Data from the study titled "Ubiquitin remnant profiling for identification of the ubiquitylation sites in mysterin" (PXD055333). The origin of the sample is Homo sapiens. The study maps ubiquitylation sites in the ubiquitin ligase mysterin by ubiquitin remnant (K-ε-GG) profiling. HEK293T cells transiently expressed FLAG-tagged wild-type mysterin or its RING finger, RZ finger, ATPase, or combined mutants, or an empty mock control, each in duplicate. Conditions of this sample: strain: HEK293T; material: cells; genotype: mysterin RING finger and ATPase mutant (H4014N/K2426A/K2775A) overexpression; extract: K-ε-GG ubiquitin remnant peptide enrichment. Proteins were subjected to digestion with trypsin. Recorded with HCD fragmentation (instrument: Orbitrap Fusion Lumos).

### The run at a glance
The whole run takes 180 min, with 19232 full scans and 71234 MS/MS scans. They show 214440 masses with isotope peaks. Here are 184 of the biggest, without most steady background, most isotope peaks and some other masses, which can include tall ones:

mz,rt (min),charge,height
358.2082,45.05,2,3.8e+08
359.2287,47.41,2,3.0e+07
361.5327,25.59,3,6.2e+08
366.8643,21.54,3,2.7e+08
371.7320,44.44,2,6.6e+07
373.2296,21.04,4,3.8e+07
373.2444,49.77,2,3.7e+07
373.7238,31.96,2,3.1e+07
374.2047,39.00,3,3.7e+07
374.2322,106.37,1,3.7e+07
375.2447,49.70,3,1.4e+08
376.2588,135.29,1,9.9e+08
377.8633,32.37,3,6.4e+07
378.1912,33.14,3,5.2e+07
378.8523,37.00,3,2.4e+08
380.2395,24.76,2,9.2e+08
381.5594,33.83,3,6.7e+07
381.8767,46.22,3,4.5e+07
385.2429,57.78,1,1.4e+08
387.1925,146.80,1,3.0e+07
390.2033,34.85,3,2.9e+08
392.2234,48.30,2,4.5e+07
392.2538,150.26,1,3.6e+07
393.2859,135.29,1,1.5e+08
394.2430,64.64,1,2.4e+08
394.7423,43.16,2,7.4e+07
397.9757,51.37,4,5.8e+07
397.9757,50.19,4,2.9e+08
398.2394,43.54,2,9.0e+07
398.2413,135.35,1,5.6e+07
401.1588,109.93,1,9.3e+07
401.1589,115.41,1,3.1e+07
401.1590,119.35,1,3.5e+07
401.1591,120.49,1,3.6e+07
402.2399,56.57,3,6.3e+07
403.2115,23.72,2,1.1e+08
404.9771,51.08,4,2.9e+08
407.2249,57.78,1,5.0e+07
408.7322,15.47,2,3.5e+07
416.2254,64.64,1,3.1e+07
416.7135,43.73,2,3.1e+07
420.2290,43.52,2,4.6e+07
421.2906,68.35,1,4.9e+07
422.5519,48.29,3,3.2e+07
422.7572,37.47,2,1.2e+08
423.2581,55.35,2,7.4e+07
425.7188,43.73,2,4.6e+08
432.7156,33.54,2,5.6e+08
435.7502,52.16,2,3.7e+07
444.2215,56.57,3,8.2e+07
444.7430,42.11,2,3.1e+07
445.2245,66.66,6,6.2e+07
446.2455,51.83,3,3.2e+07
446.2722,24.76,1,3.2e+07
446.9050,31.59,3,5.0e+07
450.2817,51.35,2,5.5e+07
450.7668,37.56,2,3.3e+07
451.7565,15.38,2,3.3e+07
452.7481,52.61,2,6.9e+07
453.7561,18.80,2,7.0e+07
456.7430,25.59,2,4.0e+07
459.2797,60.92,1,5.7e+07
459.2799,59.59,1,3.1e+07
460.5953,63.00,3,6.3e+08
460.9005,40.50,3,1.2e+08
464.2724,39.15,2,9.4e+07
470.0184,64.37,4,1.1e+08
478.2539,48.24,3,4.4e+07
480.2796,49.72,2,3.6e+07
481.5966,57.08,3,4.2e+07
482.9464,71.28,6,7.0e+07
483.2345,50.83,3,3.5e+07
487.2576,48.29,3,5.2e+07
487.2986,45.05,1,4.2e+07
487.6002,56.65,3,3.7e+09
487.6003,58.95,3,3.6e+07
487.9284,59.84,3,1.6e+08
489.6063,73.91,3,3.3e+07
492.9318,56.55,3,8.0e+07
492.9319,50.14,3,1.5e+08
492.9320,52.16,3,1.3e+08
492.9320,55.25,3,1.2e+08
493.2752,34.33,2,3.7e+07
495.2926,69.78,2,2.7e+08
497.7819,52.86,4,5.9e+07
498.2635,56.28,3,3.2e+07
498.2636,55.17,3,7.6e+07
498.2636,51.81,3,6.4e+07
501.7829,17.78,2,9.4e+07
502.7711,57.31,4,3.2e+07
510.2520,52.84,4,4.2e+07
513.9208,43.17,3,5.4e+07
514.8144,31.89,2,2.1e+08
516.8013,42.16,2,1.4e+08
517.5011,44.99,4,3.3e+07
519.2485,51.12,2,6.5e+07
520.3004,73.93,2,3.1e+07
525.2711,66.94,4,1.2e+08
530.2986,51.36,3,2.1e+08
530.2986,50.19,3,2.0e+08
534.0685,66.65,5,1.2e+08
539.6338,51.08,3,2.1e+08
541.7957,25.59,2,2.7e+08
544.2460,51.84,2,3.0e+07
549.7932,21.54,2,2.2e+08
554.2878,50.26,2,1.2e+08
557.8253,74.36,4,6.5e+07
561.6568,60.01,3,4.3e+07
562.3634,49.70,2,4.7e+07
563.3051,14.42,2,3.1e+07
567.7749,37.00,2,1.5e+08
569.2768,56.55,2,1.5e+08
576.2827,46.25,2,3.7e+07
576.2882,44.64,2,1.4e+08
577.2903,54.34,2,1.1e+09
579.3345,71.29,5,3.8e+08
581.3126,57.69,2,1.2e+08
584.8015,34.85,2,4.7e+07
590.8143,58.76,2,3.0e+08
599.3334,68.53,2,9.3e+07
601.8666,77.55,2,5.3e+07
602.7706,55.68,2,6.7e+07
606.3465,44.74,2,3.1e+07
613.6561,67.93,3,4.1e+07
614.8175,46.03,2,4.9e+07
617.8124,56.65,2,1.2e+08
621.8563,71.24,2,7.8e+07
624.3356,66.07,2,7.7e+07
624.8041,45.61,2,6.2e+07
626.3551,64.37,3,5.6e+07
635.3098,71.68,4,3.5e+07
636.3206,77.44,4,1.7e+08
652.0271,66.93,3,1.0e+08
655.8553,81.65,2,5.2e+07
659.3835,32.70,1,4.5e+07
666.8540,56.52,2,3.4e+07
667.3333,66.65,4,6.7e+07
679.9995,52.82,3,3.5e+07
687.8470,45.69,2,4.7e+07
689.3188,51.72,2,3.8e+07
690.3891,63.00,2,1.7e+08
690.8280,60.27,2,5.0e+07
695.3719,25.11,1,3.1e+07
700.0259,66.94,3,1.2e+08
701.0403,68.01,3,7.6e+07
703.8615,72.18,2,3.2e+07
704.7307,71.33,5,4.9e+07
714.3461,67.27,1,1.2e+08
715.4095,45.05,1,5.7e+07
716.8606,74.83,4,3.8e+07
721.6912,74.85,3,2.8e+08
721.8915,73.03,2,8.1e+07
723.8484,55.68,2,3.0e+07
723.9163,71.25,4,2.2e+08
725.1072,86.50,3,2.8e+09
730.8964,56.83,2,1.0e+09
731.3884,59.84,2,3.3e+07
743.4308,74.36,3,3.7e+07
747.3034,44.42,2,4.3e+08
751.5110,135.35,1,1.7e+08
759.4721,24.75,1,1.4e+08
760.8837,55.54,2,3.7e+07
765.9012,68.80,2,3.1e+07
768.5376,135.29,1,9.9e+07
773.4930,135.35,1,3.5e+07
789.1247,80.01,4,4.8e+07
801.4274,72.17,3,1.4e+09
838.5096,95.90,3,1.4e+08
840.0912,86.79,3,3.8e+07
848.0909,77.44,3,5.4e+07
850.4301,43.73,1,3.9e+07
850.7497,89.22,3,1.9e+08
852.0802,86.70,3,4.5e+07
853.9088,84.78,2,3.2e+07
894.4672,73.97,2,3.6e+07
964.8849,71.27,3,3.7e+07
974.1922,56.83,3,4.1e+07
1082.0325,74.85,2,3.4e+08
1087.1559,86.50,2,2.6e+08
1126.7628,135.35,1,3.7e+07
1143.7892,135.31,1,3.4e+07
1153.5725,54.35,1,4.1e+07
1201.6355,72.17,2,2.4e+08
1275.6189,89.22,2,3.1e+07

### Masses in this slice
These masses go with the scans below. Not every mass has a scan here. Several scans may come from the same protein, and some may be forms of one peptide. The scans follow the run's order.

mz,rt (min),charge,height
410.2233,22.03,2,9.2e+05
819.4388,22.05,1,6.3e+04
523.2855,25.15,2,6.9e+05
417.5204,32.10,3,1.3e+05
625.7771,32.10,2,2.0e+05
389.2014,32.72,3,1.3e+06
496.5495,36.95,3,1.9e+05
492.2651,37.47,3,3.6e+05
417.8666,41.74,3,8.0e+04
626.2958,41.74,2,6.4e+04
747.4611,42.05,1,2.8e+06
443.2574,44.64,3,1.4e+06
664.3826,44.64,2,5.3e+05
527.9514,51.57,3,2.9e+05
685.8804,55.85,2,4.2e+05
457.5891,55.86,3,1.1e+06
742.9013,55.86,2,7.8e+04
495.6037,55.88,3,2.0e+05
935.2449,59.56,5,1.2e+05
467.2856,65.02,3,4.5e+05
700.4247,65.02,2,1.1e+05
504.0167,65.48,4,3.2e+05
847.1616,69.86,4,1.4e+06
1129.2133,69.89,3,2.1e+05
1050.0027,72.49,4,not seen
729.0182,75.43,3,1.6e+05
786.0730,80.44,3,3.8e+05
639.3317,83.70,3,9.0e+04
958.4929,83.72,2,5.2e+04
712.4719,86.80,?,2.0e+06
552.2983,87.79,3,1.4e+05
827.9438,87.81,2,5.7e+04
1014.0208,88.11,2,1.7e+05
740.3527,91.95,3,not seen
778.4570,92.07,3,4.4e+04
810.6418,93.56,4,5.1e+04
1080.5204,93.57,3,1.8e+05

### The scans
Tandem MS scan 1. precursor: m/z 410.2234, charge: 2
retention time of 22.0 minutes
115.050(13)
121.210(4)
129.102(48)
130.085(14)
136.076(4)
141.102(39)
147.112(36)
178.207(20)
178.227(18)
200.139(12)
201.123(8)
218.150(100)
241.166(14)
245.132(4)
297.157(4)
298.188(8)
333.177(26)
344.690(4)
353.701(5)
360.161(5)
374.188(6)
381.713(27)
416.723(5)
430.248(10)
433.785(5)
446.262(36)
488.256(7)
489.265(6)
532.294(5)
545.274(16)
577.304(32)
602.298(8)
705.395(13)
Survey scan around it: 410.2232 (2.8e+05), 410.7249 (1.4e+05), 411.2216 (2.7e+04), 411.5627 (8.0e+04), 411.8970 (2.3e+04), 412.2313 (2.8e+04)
Identified fragments: y1 +K (147.112) | y2 +A (218.150) | y4 +DL (446.262) | y5 +M (577.304) | b3 +KNM (374.188) | b5 +DL (602.298) | y1-H2O (129.102) | y1-NH3 (130.085) | y2-H2O (200.139) | y2-NH3 (201.123) | internal MDL (360.161)
Potential peptides: {"KNMDLAK": 0.95}
Protein: Chromodomain Y-like protein (CDYL, Q9Y232)

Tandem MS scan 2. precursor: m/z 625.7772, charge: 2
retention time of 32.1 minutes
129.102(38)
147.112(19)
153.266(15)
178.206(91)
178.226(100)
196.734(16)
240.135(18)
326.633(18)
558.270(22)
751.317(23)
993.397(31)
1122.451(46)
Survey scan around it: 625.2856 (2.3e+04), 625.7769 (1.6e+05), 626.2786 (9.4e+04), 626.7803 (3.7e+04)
Identified fragments: y1 +K (147.112) | y5 (751.317) | y7 +NQ (993.397) | y8 +E (1122.451) | y1-H2O (129.102) | b2-H2O (240.135)
Potential peptides: {"KENQWC(+57.02)EEK": 0.95}
Protein: S-phase kinase-associated protein 1 (SKP1, P63208)

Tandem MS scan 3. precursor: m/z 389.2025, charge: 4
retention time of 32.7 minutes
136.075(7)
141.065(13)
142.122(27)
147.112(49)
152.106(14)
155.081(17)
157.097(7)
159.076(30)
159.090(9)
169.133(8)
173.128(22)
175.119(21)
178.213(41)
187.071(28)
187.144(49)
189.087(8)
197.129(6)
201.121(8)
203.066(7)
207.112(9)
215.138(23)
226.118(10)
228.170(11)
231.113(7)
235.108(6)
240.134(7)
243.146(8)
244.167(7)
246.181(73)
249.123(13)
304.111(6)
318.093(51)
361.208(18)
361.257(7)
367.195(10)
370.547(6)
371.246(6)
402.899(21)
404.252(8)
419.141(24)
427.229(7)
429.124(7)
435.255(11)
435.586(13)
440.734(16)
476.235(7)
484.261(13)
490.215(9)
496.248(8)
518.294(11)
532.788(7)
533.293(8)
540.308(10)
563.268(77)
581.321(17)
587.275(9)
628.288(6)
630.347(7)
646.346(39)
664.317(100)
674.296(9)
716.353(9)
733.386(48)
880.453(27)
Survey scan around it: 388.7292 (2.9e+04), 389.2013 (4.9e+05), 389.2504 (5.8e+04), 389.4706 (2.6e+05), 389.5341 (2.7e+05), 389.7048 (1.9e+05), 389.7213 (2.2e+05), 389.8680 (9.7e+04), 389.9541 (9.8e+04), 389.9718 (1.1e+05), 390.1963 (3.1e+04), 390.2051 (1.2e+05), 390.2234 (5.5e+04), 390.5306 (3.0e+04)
Identified fragments: -
Potential peptides: no peptide assigned

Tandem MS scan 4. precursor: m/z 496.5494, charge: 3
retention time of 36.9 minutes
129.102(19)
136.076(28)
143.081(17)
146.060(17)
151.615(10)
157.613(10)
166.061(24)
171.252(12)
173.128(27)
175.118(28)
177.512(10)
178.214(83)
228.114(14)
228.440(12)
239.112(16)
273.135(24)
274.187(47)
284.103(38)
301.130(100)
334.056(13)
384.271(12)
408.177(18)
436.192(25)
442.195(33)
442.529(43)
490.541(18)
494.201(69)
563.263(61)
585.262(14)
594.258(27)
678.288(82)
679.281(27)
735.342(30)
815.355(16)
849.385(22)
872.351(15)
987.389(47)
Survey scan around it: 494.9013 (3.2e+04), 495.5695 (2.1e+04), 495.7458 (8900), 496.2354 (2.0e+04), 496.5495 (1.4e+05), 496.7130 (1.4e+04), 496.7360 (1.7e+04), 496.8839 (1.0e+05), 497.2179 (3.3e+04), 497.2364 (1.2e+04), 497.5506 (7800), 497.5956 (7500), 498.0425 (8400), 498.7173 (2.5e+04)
Identified fragments: -
Potential peptides: none found

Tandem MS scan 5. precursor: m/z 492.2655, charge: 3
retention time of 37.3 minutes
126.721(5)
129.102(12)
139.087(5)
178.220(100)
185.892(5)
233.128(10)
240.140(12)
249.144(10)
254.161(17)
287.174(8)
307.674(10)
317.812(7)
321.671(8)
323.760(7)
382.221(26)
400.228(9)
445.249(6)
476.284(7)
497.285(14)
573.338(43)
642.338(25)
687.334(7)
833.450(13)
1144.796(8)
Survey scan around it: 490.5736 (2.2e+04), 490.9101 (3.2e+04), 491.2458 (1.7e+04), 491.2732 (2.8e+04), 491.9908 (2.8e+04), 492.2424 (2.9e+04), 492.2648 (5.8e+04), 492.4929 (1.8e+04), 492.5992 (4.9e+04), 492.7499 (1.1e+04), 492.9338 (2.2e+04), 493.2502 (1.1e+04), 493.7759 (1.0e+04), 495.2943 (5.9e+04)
Identified fragments: y3 +SK(+114.04)K (476.284) | y4 +P (573.338) | y4 2+ (287.174) | y6 +PY (833.450) | b2 +RP (254.161) | b3 +Q (382.221) | b4 2+ +P (240.140) | b5 +Y (642.338) | b5 2+ (321.671) | y1-H2O (129.102)
Potential peptides: {"RPQPYPYPSK(+114.04)K": 0.98}
Protein: Thioredoxin-related transmembrane protein 1 (TMX1, Q9H3N1)

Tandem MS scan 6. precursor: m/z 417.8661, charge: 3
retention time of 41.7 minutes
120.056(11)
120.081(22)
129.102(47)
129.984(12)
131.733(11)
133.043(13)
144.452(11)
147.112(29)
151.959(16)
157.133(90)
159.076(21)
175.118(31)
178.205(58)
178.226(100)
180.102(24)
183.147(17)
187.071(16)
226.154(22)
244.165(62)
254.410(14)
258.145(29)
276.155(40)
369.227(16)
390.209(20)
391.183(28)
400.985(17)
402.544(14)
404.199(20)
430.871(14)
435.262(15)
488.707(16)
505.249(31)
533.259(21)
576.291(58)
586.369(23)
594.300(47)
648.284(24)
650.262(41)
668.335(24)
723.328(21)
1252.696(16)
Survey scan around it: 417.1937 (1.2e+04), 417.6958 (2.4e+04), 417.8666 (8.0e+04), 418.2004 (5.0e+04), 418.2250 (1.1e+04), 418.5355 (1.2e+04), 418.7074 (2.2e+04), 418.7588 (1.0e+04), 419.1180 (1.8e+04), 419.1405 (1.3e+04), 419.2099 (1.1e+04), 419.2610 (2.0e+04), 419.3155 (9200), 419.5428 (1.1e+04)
Identified fragments: y1 +K (147.112) | y2 +E (276.155) | y3 +D (391.183) | y5 +AA (533.259) | y6 +D (648.284) | b3 +NKF (390.209) | b4 +D (505.249) | y1-H2O (129.102) | y2-H2O (258.145) | immonium F (120.081)
Potential peptides: {"NKFDVDAADEK": 0.95}
Protein: 5'-3' exoribonuclease 2 (XRN2, Q9H0D6)

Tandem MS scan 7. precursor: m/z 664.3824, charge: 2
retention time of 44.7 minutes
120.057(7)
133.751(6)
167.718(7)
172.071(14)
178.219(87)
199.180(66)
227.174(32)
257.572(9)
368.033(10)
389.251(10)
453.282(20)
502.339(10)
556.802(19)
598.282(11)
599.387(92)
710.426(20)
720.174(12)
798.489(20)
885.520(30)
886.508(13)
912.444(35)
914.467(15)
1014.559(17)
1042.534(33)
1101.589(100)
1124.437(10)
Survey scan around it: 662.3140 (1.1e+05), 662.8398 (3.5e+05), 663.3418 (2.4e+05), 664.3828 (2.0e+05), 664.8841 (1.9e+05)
Identified fragments: y2 +K(+114.04)K (389.251) | y3 +L (502.339) | y4 +P (599.387) | y6 +AQ (798.489) | y7 +S (885.520) | y8 +E (1014.559) | y9 +S (1101.589) | b2 +LL (227.174) | y5-NH3 (710.426) | a2 (199.180) | internal PLK(+114.04) (453.282)
Potential peptides: {"LLSESAQPLK(+114.04)K": 0.90, "LLSESAQPLKK(+114.04)": 0.05}
The site of the modification is ambiguous.
Protein: Thioredoxin-related transmembrane protein 1 (TMX1, Q9H3N1)

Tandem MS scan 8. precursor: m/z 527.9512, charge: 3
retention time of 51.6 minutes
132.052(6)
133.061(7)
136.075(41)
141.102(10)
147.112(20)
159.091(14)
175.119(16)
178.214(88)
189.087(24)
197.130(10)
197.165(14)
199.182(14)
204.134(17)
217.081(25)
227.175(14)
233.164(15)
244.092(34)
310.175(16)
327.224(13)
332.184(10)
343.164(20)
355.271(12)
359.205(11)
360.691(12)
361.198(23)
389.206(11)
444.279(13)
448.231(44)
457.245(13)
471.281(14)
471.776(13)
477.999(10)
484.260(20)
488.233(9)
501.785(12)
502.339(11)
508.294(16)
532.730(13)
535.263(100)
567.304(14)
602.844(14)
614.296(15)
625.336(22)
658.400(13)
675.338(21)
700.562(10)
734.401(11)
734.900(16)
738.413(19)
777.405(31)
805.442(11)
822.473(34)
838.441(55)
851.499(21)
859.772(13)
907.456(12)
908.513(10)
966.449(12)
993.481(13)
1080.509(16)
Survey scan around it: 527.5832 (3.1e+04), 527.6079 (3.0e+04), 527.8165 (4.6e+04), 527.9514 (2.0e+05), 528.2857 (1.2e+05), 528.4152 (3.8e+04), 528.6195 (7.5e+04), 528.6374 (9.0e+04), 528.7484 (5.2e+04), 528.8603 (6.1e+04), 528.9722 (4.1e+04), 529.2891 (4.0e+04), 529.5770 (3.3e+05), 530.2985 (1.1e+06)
Identified fragments: y1 +R (175.119) | y2 +W (361.198) | y3 +S (448.231) | y4 +S (535.263) | y5 +K(+114.04) (777.405) | y5 2+ (389.206) | y7 +SE (993.481) | y8 +S (1080.509) | y9 2+ +F (614.296) | b3 +KLL (355.271) | b4 +F (502.339) | b7 +SSE (805.442) | y7-H2O 2+ (488.233) | b6-H2O (658.400) | immonium W (159.091)
Potential peptides: {"KLLFSSEK(+114.04)SSWR": 0.99}
Protein: Ubiquitin carboxyl-terminal hydrolase MINDY-3 (MINDY3, Q9H8M7)

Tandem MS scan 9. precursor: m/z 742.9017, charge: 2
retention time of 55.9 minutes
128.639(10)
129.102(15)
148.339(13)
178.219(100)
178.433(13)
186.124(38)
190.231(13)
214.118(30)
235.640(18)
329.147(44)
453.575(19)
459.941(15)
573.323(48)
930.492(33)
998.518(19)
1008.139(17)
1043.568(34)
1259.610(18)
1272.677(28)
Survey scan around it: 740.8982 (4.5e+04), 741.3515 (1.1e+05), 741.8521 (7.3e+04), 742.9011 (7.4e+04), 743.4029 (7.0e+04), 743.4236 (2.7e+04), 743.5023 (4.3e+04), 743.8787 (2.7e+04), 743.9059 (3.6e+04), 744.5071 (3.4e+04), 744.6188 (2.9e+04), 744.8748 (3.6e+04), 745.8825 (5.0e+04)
Identified fragments: y5 (573.323) | y7 +K(+114.04)D (930.492) | y8 +L (1043.568) | b2 +NV (214.118) | b3 +D (329.147) | y1-H2O (129.102) | a2 (186.124)
Potential peptides: {"NVDILK(+114.04)DPETVK": 0.90}
Protein: Exportin-1 (XPO1, O14980)

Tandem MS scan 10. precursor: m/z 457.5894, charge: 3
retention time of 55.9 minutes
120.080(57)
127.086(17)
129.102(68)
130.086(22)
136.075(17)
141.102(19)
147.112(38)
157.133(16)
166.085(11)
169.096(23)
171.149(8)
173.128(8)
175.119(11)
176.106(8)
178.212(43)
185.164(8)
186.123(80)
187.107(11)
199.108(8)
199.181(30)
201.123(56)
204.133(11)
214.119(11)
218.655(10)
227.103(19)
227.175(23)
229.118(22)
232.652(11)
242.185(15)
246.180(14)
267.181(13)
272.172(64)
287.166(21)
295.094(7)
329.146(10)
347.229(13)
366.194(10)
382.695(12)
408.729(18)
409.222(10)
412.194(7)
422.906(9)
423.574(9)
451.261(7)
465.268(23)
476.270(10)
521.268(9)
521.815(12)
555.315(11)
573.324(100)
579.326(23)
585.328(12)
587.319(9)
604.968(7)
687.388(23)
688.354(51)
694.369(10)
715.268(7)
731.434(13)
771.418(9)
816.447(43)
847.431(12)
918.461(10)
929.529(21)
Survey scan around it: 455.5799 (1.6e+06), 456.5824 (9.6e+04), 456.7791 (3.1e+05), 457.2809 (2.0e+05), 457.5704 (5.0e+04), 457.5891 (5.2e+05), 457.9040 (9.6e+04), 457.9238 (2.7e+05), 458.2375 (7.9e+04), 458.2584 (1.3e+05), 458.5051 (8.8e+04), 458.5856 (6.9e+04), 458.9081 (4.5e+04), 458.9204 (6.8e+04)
Compared with scan 9, the neutral mass is about 114.04 Da lighter. Shared peaks include scan 9's b2, b3 and y5. Moved by the same mass: scan 9's y7 to 816.447, y8 to 929.529.
Identified fragments: y1 +K (147.112) | y2 +V (246.180) | y3 +T (347.229) | y4 +E (476.270) | y5 +P (573.324) | y5 2+ (287.166) | y6 +D (688.354) | y7 +K (816.447) | y7 2+ (408.729) | y8 +L (929.529) | y8 2+ (465.268) | y9 2+ +I (521.815) | y10 2+ +D (579.326) | b2 +NV (214.119) | b3 +D (329.146) | b5 +IL (555.315) | y1-H2O (129.102) | y1-NH3 (130.086) | a2 (186.123)
Potential peptides: {"NVDILKDPETVK": 0.99}
Protein: Exportin-1 (XPO1, O14980)

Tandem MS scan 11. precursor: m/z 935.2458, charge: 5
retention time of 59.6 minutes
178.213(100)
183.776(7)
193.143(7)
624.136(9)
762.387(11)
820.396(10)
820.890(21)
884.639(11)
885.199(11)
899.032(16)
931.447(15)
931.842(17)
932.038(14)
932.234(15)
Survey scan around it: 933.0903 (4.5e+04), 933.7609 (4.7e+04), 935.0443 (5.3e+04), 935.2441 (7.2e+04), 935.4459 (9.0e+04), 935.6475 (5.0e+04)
Identified fragments: -
Potential peptides: none found

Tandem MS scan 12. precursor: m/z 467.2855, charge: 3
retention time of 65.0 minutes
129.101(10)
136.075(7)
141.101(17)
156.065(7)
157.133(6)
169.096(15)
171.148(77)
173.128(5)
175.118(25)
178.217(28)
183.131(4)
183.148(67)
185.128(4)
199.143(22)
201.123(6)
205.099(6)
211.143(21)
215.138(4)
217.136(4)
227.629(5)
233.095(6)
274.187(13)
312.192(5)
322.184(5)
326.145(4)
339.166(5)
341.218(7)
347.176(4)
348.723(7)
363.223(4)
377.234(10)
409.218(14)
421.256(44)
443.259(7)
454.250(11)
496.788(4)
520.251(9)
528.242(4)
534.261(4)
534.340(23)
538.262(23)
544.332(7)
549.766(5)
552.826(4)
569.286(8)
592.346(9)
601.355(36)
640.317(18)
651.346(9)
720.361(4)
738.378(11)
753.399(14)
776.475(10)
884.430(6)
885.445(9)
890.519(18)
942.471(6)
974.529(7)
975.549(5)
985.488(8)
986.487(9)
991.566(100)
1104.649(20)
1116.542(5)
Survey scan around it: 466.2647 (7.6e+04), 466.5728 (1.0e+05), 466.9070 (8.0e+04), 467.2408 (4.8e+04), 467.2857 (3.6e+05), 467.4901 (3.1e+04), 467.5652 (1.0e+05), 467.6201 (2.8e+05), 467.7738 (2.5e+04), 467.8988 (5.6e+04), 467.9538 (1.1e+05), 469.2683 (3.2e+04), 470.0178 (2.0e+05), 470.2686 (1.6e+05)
Identified fragments: y1 +R (175.118) | y2 +V (274.187) | y3 +F (421.256) | y4 +L (534.340) | y5 +K(+114.04) (776.475) | y6 +N (890.519) | y7 +T (991.566) | y8 +I (1104.649) | y8 2+ (552.826) | y9 2+ +P (601.355) | b2 +VV (199.143) | y9-H2O 2+ (592.346) | a2 (171.148) | internal PI-CO (183.148) | internal PI (211.143) | internal IT (215.138) | internal PIT (312.192)
Potential peptides: {"VVPITNK(+114.04)LFVR": 0.99}
Protein: BTB/POZ domain-containing protein KCTD3 (KCTD3, Q9Y597)

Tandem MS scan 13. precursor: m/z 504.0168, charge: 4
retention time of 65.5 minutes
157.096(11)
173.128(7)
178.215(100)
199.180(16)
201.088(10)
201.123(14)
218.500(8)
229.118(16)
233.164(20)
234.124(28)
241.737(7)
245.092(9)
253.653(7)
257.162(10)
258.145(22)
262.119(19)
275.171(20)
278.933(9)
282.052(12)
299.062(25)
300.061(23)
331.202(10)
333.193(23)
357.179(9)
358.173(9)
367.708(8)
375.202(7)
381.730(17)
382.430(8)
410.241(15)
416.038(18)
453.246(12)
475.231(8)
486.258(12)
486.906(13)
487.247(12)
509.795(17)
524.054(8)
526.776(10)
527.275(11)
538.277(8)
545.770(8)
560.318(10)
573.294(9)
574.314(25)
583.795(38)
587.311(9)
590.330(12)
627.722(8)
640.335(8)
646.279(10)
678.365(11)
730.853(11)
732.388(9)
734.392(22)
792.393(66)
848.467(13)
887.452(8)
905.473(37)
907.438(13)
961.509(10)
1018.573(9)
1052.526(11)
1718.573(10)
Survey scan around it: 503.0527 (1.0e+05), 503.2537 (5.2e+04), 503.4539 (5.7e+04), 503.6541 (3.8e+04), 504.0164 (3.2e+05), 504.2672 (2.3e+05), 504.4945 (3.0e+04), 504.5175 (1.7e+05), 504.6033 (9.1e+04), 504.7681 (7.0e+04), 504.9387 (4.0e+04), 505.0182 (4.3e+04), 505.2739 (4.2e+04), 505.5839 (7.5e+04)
Identified fragments: y2 +WK (333.193) | y4 +KE (590.330) | y6 +SD (792.393) | y7 +I (905.473) | y7 2+ (453.246) | y8 +F (1052.526) | y8 2+ (526.776) | y9 2+ +N (583.795) | y10 2+ +I (640.335) | b4 (587.311) | b5 +F (734.392) | b7 +IN (961.509) | y4-NH3 (573.294) | y7-H2O (887.452) | internal FIN (375.202) | y8 2+ isotope (527.275)
Potential peptides: {"TK(+114.04)KDFINFISDKEWK": 0.55, "TKK(+114.04)DFINFISDKEWK": 0.45}
The site of the modification is ambiguous.
Protein: Thioredoxin-related transmembrane protein 1 (TMX1, Q9H3N1)

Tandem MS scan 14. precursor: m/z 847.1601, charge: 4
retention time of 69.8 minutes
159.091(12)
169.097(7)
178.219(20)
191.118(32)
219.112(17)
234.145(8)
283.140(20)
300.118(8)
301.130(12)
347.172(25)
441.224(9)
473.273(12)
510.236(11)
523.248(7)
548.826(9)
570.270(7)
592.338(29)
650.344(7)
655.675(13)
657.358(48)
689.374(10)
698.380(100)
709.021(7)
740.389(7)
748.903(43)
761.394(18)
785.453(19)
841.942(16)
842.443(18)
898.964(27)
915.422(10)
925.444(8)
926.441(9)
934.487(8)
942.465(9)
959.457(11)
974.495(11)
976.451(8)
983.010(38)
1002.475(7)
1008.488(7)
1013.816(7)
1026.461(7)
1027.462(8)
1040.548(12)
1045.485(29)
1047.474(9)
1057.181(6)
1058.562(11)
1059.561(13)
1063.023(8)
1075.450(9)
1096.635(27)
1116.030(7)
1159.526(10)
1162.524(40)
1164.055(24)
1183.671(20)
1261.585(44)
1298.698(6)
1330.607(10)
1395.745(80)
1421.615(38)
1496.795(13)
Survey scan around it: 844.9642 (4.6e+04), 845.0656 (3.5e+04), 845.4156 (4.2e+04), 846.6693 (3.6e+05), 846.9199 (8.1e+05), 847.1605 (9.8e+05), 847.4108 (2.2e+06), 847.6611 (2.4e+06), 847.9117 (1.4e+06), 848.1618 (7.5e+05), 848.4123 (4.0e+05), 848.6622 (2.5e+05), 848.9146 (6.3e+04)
Identified fragments: y2 +SK (234.145) | y5 +PAA (473.273) | y7 +PS (657.358) | y8 +K (785.453) | y11 +PTI (1096.635) | y11 2+ (548.826) | y12 +S (1183.671) | y12 2+ (592.338) | y13 +D (1298.698) | y14 +P (1395.745) | y14 2+ (698.380) | y15 +T (1496.795) | y15 2+ (748.903) | y16 2+ +W (841.942) | y17 2+ +N (898.964) | y18 2+ +A (934.487) | y19 2+ +P (983.010) | y19 3+ (655.675) | y20 2+ +C(+57.02) (1063.023) | y20 3+ (709.021) | y26 3+ (926.441) | y28 3+ +YV (1013.816) | b2 +AF (219.112) | b3 +Q (347.172) | b4 +Y (510.236) | b8 (976.451) | b10 +GE (1162.524) | b11 +V (1261.585) | b12 +C(+57.02) (1421.615) | y14-H2O 2+ (689.374) | y15-NH3 2+ (740.389) | y19-NH3 2+ (974.495) | a2 (191.118) | internal PA (169.097) | internal PAN (283.140) | internal PDS (300.118) | internal NW (301.130) | internal PANWT (570.270) | immonium W (159.091) | y16 2+ isotope (842.443)
Potential peptides: {"AFQYVETHGEVC(+57.02)PANWTPDSPTIKPSPAASK": 0.99}
Protein: Thioredoxin-dependent peroxide reductase, mitochondrial (PRDX3, P30048)

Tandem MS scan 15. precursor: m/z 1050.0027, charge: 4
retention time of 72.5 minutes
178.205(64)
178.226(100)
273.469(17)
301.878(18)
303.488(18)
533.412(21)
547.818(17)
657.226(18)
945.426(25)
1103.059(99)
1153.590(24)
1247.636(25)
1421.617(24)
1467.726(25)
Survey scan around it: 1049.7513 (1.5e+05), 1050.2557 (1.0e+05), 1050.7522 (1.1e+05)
Identified fragments: y19 2+ (1103.059) | y20 2+ +T (1153.590) | y25 2+ (1467.726) | b12 (1421.617) | b16 2+ (945.426)
Potential peptides: {"AFQYVETHGEVC(+57.02)PANWTPDSPTIKPSPAASK(+114.04)EYFQK with an M+2 precursor": 0.30, "AFQYVETHGEVC(+57.02)PANWTPDSPTIK(+114.04)PSPAASKEYFQK with an M+2 precursor": 0.25, "AFQYVETHGEVC(+57.02)PANWTPDSPTIKPSPAASKEYFQK(+114.04) with an M+2 precursor": 0.05, "other": 0.40}
The site of the modification is ambiguous.
Protein: Thioredoxin-dependent peroxide reductase, mitochondrial (PRDX3, P30048), if the peptide is right

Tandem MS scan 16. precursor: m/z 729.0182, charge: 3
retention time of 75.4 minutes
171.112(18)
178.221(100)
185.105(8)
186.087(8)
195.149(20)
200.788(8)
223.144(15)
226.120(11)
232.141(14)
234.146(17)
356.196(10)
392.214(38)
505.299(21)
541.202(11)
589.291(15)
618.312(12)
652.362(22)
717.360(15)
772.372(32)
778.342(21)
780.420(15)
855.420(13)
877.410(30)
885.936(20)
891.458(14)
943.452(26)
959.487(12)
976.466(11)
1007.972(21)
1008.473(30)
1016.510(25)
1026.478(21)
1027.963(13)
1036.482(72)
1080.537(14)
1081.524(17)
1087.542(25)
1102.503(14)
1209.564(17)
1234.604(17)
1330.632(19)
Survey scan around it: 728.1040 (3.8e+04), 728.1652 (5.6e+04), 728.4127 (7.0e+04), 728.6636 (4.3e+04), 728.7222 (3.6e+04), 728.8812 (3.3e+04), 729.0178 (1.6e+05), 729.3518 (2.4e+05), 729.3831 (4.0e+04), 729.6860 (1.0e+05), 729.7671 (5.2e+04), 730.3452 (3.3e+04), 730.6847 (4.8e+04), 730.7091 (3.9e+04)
Identified fragments: -
Potential peptides: no peptide assigned

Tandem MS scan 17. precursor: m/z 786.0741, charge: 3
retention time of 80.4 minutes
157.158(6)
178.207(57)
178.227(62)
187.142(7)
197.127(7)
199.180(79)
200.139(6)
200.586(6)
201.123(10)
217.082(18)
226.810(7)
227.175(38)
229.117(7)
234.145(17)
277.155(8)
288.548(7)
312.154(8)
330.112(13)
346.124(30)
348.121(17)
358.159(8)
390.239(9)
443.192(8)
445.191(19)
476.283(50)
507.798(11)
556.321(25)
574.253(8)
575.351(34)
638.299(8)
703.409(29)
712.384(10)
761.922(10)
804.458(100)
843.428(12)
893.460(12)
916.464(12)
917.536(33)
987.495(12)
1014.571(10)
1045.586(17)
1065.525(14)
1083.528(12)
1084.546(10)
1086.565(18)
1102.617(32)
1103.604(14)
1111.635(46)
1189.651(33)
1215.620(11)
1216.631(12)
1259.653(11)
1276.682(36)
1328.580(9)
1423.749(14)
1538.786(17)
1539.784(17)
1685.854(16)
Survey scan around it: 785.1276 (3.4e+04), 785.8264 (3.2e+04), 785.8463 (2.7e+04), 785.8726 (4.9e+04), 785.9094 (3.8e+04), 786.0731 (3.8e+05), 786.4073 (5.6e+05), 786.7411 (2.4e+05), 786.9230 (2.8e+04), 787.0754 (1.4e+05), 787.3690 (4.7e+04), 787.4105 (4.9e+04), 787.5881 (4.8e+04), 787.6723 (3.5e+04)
Identified fragments: y2 +SK (234.145) | y3 +K(+114.04) (476.283) | y4 +V (575.351) | y5 +Q (703.409) | y6 +T (804.458) | y7 +I (917.536) | y8 +Q (1045.586) | y9 +G (1102.617) | y10 +S (1189.651) | y11 +S (1276.682) | y12 +F (1423.749) | y12 2+ (712.384) | y13 +D (1538.786) | y14 +F (1685.854) | y14 2+ (843.428) | y18 2+ (1065.525) | b2 +LL (227.175) | y11-NH3 (1259.653) | a2 (199.180) | internal LS (201.123) | internal SE (217.082) | internal EV (229.117) | internal SEE (346.124) | internal EEV (358.159) | internal SEEV (445.191) | y13 isotope (1539.784)
Potential peptides: {"LLSEEVFDFSSGQITQVK(+114.04)SK": 0.99}
Protein: Exportin-1 (XPO1, O14980)

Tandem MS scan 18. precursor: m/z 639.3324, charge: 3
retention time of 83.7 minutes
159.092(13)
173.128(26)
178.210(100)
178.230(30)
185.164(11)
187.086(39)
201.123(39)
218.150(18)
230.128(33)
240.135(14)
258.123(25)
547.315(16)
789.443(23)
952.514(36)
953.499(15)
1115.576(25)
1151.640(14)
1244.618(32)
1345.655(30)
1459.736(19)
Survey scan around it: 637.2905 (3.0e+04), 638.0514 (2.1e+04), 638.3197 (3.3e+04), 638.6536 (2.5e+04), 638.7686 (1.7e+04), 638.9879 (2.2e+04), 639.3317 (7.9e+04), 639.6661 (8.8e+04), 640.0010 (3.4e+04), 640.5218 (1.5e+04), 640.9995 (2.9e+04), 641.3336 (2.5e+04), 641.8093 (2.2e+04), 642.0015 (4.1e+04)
Identified fragments: y2 +KA (218.150) | y5 +SLE (547.315) | y6 +K(+114.04) (789.443) | y7 +Y (952.514) | y8 +Y (1115.576) | y9 +E (1244.618) | y10 +T (1345.655) | b2 +AW (258.123) | y2-NH3 (201.123) | a2 (230.128) | immonium W (159.092)
Potential peptides: {"AWTVLTEYYK(+114.04)SLEKA": 0.98}
Protein: Bifunctional 3'-phosphoadenosine 5'-phosphosulfate synthase 1 (PAPSS1, O43252)

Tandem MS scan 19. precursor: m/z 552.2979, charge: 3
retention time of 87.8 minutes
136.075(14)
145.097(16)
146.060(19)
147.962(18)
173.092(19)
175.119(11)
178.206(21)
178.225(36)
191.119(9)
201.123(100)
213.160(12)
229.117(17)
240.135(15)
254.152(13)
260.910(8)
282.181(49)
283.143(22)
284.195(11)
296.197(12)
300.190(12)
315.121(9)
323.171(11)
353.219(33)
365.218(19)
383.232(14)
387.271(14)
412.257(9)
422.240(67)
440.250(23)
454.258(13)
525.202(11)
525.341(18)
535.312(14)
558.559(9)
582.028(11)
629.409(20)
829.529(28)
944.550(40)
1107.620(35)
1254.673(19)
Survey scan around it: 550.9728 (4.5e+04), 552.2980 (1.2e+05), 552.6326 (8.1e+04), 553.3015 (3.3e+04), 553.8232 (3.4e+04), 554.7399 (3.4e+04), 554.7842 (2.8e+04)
Identified fragments: y1 +R (175.119) | y3 +LV (387.271) | y4 +K(+114.04) (629.409) | y6 +SL (829.529) | y7 +D (944.550) | y8 +Y (1107.620) | y9 +F (1254.673) | b2 +DI (229.117) | a2 (201.123) | immonium Y (136.075)
Potential peptides: {"DITAFYDSLK(+114.04)LVR": 0.99}
Protein: Serine/threonine-protein kinase ATR (ATR, Q13535)

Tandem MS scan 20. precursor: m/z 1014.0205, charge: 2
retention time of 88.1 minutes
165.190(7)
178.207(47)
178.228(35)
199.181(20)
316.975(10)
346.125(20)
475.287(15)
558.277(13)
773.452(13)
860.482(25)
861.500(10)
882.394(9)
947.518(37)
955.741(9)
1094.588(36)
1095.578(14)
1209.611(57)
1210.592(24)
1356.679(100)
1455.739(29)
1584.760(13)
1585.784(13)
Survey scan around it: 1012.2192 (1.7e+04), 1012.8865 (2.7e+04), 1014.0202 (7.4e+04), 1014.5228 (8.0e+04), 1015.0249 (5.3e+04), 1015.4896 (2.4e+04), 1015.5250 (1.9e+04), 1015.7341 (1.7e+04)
Against scan 17, this peptide measures about 329.17 Da lighter. Moved by the same mass: scan 17's y6 to 475.287 (y4 here), y9 to 773.452 (y7 here), y10 to 860.482 (y8 here), y11 to 947.518 (y9 here), y12 to 1094.588 (y10 here).
Identified fragments: y4 (475.287) | y7 +GQI (773.452) | y8 +S (860.482) | y9 +S (947.518) | y10 +F (1094.588) | y11 +D (1209.611) | y12 +F (1356.679) | y13 +V (1455.739) | a2 (199.181) | internal SEE (346.125)
Potential peptides: {"LLSEEVFDFSSGQITQVK": 0.99}
Protein: Exportin-1 (XPO1, O14980)

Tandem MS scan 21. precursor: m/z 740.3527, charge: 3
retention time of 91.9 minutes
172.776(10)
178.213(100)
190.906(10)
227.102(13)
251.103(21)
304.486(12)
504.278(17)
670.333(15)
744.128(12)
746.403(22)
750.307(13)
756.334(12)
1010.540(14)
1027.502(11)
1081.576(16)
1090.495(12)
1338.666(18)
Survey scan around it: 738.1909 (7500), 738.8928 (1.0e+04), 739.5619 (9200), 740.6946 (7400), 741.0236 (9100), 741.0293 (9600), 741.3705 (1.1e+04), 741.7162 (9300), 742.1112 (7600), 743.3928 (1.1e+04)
Identified fragments: y8 (1010.540) | y9 +A (1081.576) | y11 +PC(+57.02) (1338.666) | b7-H2O (750.307)
Potential peptides: {"HDELADSLPC(+57.02)AEGEFIFLR": 0.60, "other": 0.40}
Protein: 5'-3' exoribonuclease 2 (XRN2, Q9H0D6), if the peptide is right

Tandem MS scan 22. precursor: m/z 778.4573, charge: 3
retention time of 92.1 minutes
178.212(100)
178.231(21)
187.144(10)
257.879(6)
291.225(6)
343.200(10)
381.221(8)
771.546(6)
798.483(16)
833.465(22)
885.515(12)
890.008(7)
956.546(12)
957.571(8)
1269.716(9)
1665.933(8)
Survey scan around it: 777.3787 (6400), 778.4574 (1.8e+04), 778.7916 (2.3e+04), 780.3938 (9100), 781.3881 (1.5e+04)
Identified fragments: y8 (798.483) | y9 +S (885.515) | y10 +A (956.546) | y12 +AK(+114.04) (1269.716) | y16 (1665.933) | y16 2+ (833.465) | y17 2+ +L (890.008) | b3 +TLQ (343.200) | a2 (187.144)
Potential peptides: {"TLQVLLPDLAAK(+114.04)ASPAASALIR": 0.90}
Protein: Serine/threonine-protein kinase ATR (ATR, Q13535)

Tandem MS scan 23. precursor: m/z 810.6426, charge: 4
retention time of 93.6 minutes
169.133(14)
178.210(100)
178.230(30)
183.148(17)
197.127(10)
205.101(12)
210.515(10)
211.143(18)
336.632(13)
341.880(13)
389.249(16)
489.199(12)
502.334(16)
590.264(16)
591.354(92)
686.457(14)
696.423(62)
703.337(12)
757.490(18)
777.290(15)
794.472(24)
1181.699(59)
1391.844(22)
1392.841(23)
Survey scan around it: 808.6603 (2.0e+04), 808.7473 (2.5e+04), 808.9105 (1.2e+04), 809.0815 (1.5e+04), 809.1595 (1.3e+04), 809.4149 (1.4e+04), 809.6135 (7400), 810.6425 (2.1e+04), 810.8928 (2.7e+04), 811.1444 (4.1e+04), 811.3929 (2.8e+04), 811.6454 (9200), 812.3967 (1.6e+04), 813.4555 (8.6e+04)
Identified fragments: y2 +K(+114.04)K (389.249) | y3 +L (502.334) | y5 +AI (686.457) | y6 +A (757.490) | y10 (1181.699) | y10 2+ (591.354) | y12 +PL (1391.844) | y12 2+ (696.423) | y14 2+ +PV (794.472) | b6 (703.337) | a2 (205.101) | internal PV-CO (169.133) | internal PL-CO (183.148) | internal PV (197.127) | internal PL (211.143) | internal MLED (489.199) | y12 isotope (1392.841)
Potential peptides: {"TMLEDLGMDDEGDDDPVPLPNVNAAILK(+114.04)K": 0.85, "other": 0.15}
Protein: S-phase kinase-associated protein 1 (SKP1, P63208)

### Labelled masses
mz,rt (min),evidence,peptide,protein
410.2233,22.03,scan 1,KNMDLAK,CDYL
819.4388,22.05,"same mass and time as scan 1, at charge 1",KNMDLAK,CDYL
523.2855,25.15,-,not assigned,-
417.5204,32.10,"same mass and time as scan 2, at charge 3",KENQWC(+57.02)EEK,SKP1
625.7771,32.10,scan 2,KENQWC(+57.02)EEK,SKP1
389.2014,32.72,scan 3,not assigned,-
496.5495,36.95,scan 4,not assigned,-
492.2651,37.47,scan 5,RPQPYPYPSK(+114.04)K,TMX1
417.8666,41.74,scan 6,NKFDVDAADEK,XRN2
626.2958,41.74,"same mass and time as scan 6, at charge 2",NKFDVDAADEK,XRN2
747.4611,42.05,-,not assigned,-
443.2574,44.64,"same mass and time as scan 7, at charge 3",LLSESAQPLK(+114.04)K (site uncertain),TMX1
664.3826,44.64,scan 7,LLSESAQPLK(+114.04)K (site uncertain),TMX1
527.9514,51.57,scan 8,KLLFSSEK(+114.04)SSWR,MINDY3
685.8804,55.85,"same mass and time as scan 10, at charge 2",NVDILKDPETVK,XPO1
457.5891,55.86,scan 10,NVDILKDPETVK,XPO1
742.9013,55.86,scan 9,NVDILK(+114.04)DPETVK,XPO1
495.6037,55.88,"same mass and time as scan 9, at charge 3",NVDILK(+114.04)DPETVK,XPO1
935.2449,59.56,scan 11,not assigned,-
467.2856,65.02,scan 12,VVPITNK(+114.04)LFVR,KCTD3
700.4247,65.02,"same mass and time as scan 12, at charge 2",VVPITNK(+114.04)LFVR,KCTD3
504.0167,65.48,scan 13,TK(+114.04)KDFINFISDKEWK (site uncertain),TMX1
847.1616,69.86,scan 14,AFQYVETHGEVC(+57.02)PANWTPDSPTIKPSPAASK,PRDX3
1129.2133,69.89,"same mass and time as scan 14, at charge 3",AFQYVETHGEVC(+57.02)PANWTPDSPTIKPSPAASK,PRDX3
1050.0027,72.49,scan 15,AFQYVETHGEVC(+57.02)PANWTPDSPTIKPSPAASK(+114.04)EYFQK with an M+2 precursor (only a guess),"PRDX3, if the peptide is right"
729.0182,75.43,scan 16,not assigned,-
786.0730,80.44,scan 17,LLSEEVFDFSSGQITQVK(+114.04)SK,XPO1
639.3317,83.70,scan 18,AWTVLTEYYK(+114.04)SLEKA,PAPSS1
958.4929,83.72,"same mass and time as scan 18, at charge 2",AWTVLTEYYK(+114.04)SLEKA,PAPSS1
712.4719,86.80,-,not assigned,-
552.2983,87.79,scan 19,DITAFYDSLK(+114.04)LVR,ATR
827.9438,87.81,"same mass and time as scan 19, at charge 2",DITAFYDSLK(+114.04)LVR,ATR
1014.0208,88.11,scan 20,LLSEEVFDFSSGQITQVK,XPO1
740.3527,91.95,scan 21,HDELADSLPC(+57.02)AEGEFIFLR (uncertain),"XRN2, if the peptide is right"
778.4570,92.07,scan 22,TLQVLLPDLAAK(+114.04)ASPAASALIR,ATR
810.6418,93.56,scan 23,TMLEDLGMDDEGDDDPVPLPNVNAAILK(+114.04)K,SKP1
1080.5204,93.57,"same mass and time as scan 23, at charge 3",TMLEDLGMDDEGDDDPVPLPNVNAAILK(+114.04)K,SKP1

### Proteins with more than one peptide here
- Scans 2 and 23: 2 peptides of S-phase kinase-associated protein 1 (SKP1, P63208). These scans cover residues 29-57 and 155-163 of its 163 residues.
- Scans 5, 7 and 13: 3 peptides of Thioredoxin-related transmembrane protein 1 (TMX1, Q9H3N1). These scans cover residues 119-133 and 213-234 of its 280 residues.
- Scans 9, 10, 17 and 20: 3 peptides of Exportin-1 (XPO1, O14980). These scans cover residues 173-192 and 675-686 of its 1071 residues.
- Scans 19 and 22: 2 peptides of Serine/threonine-protein kinase ATR (ATR, Q13535). These scans cover residues 994-1015 and 1815-1827 of its 2644 residues.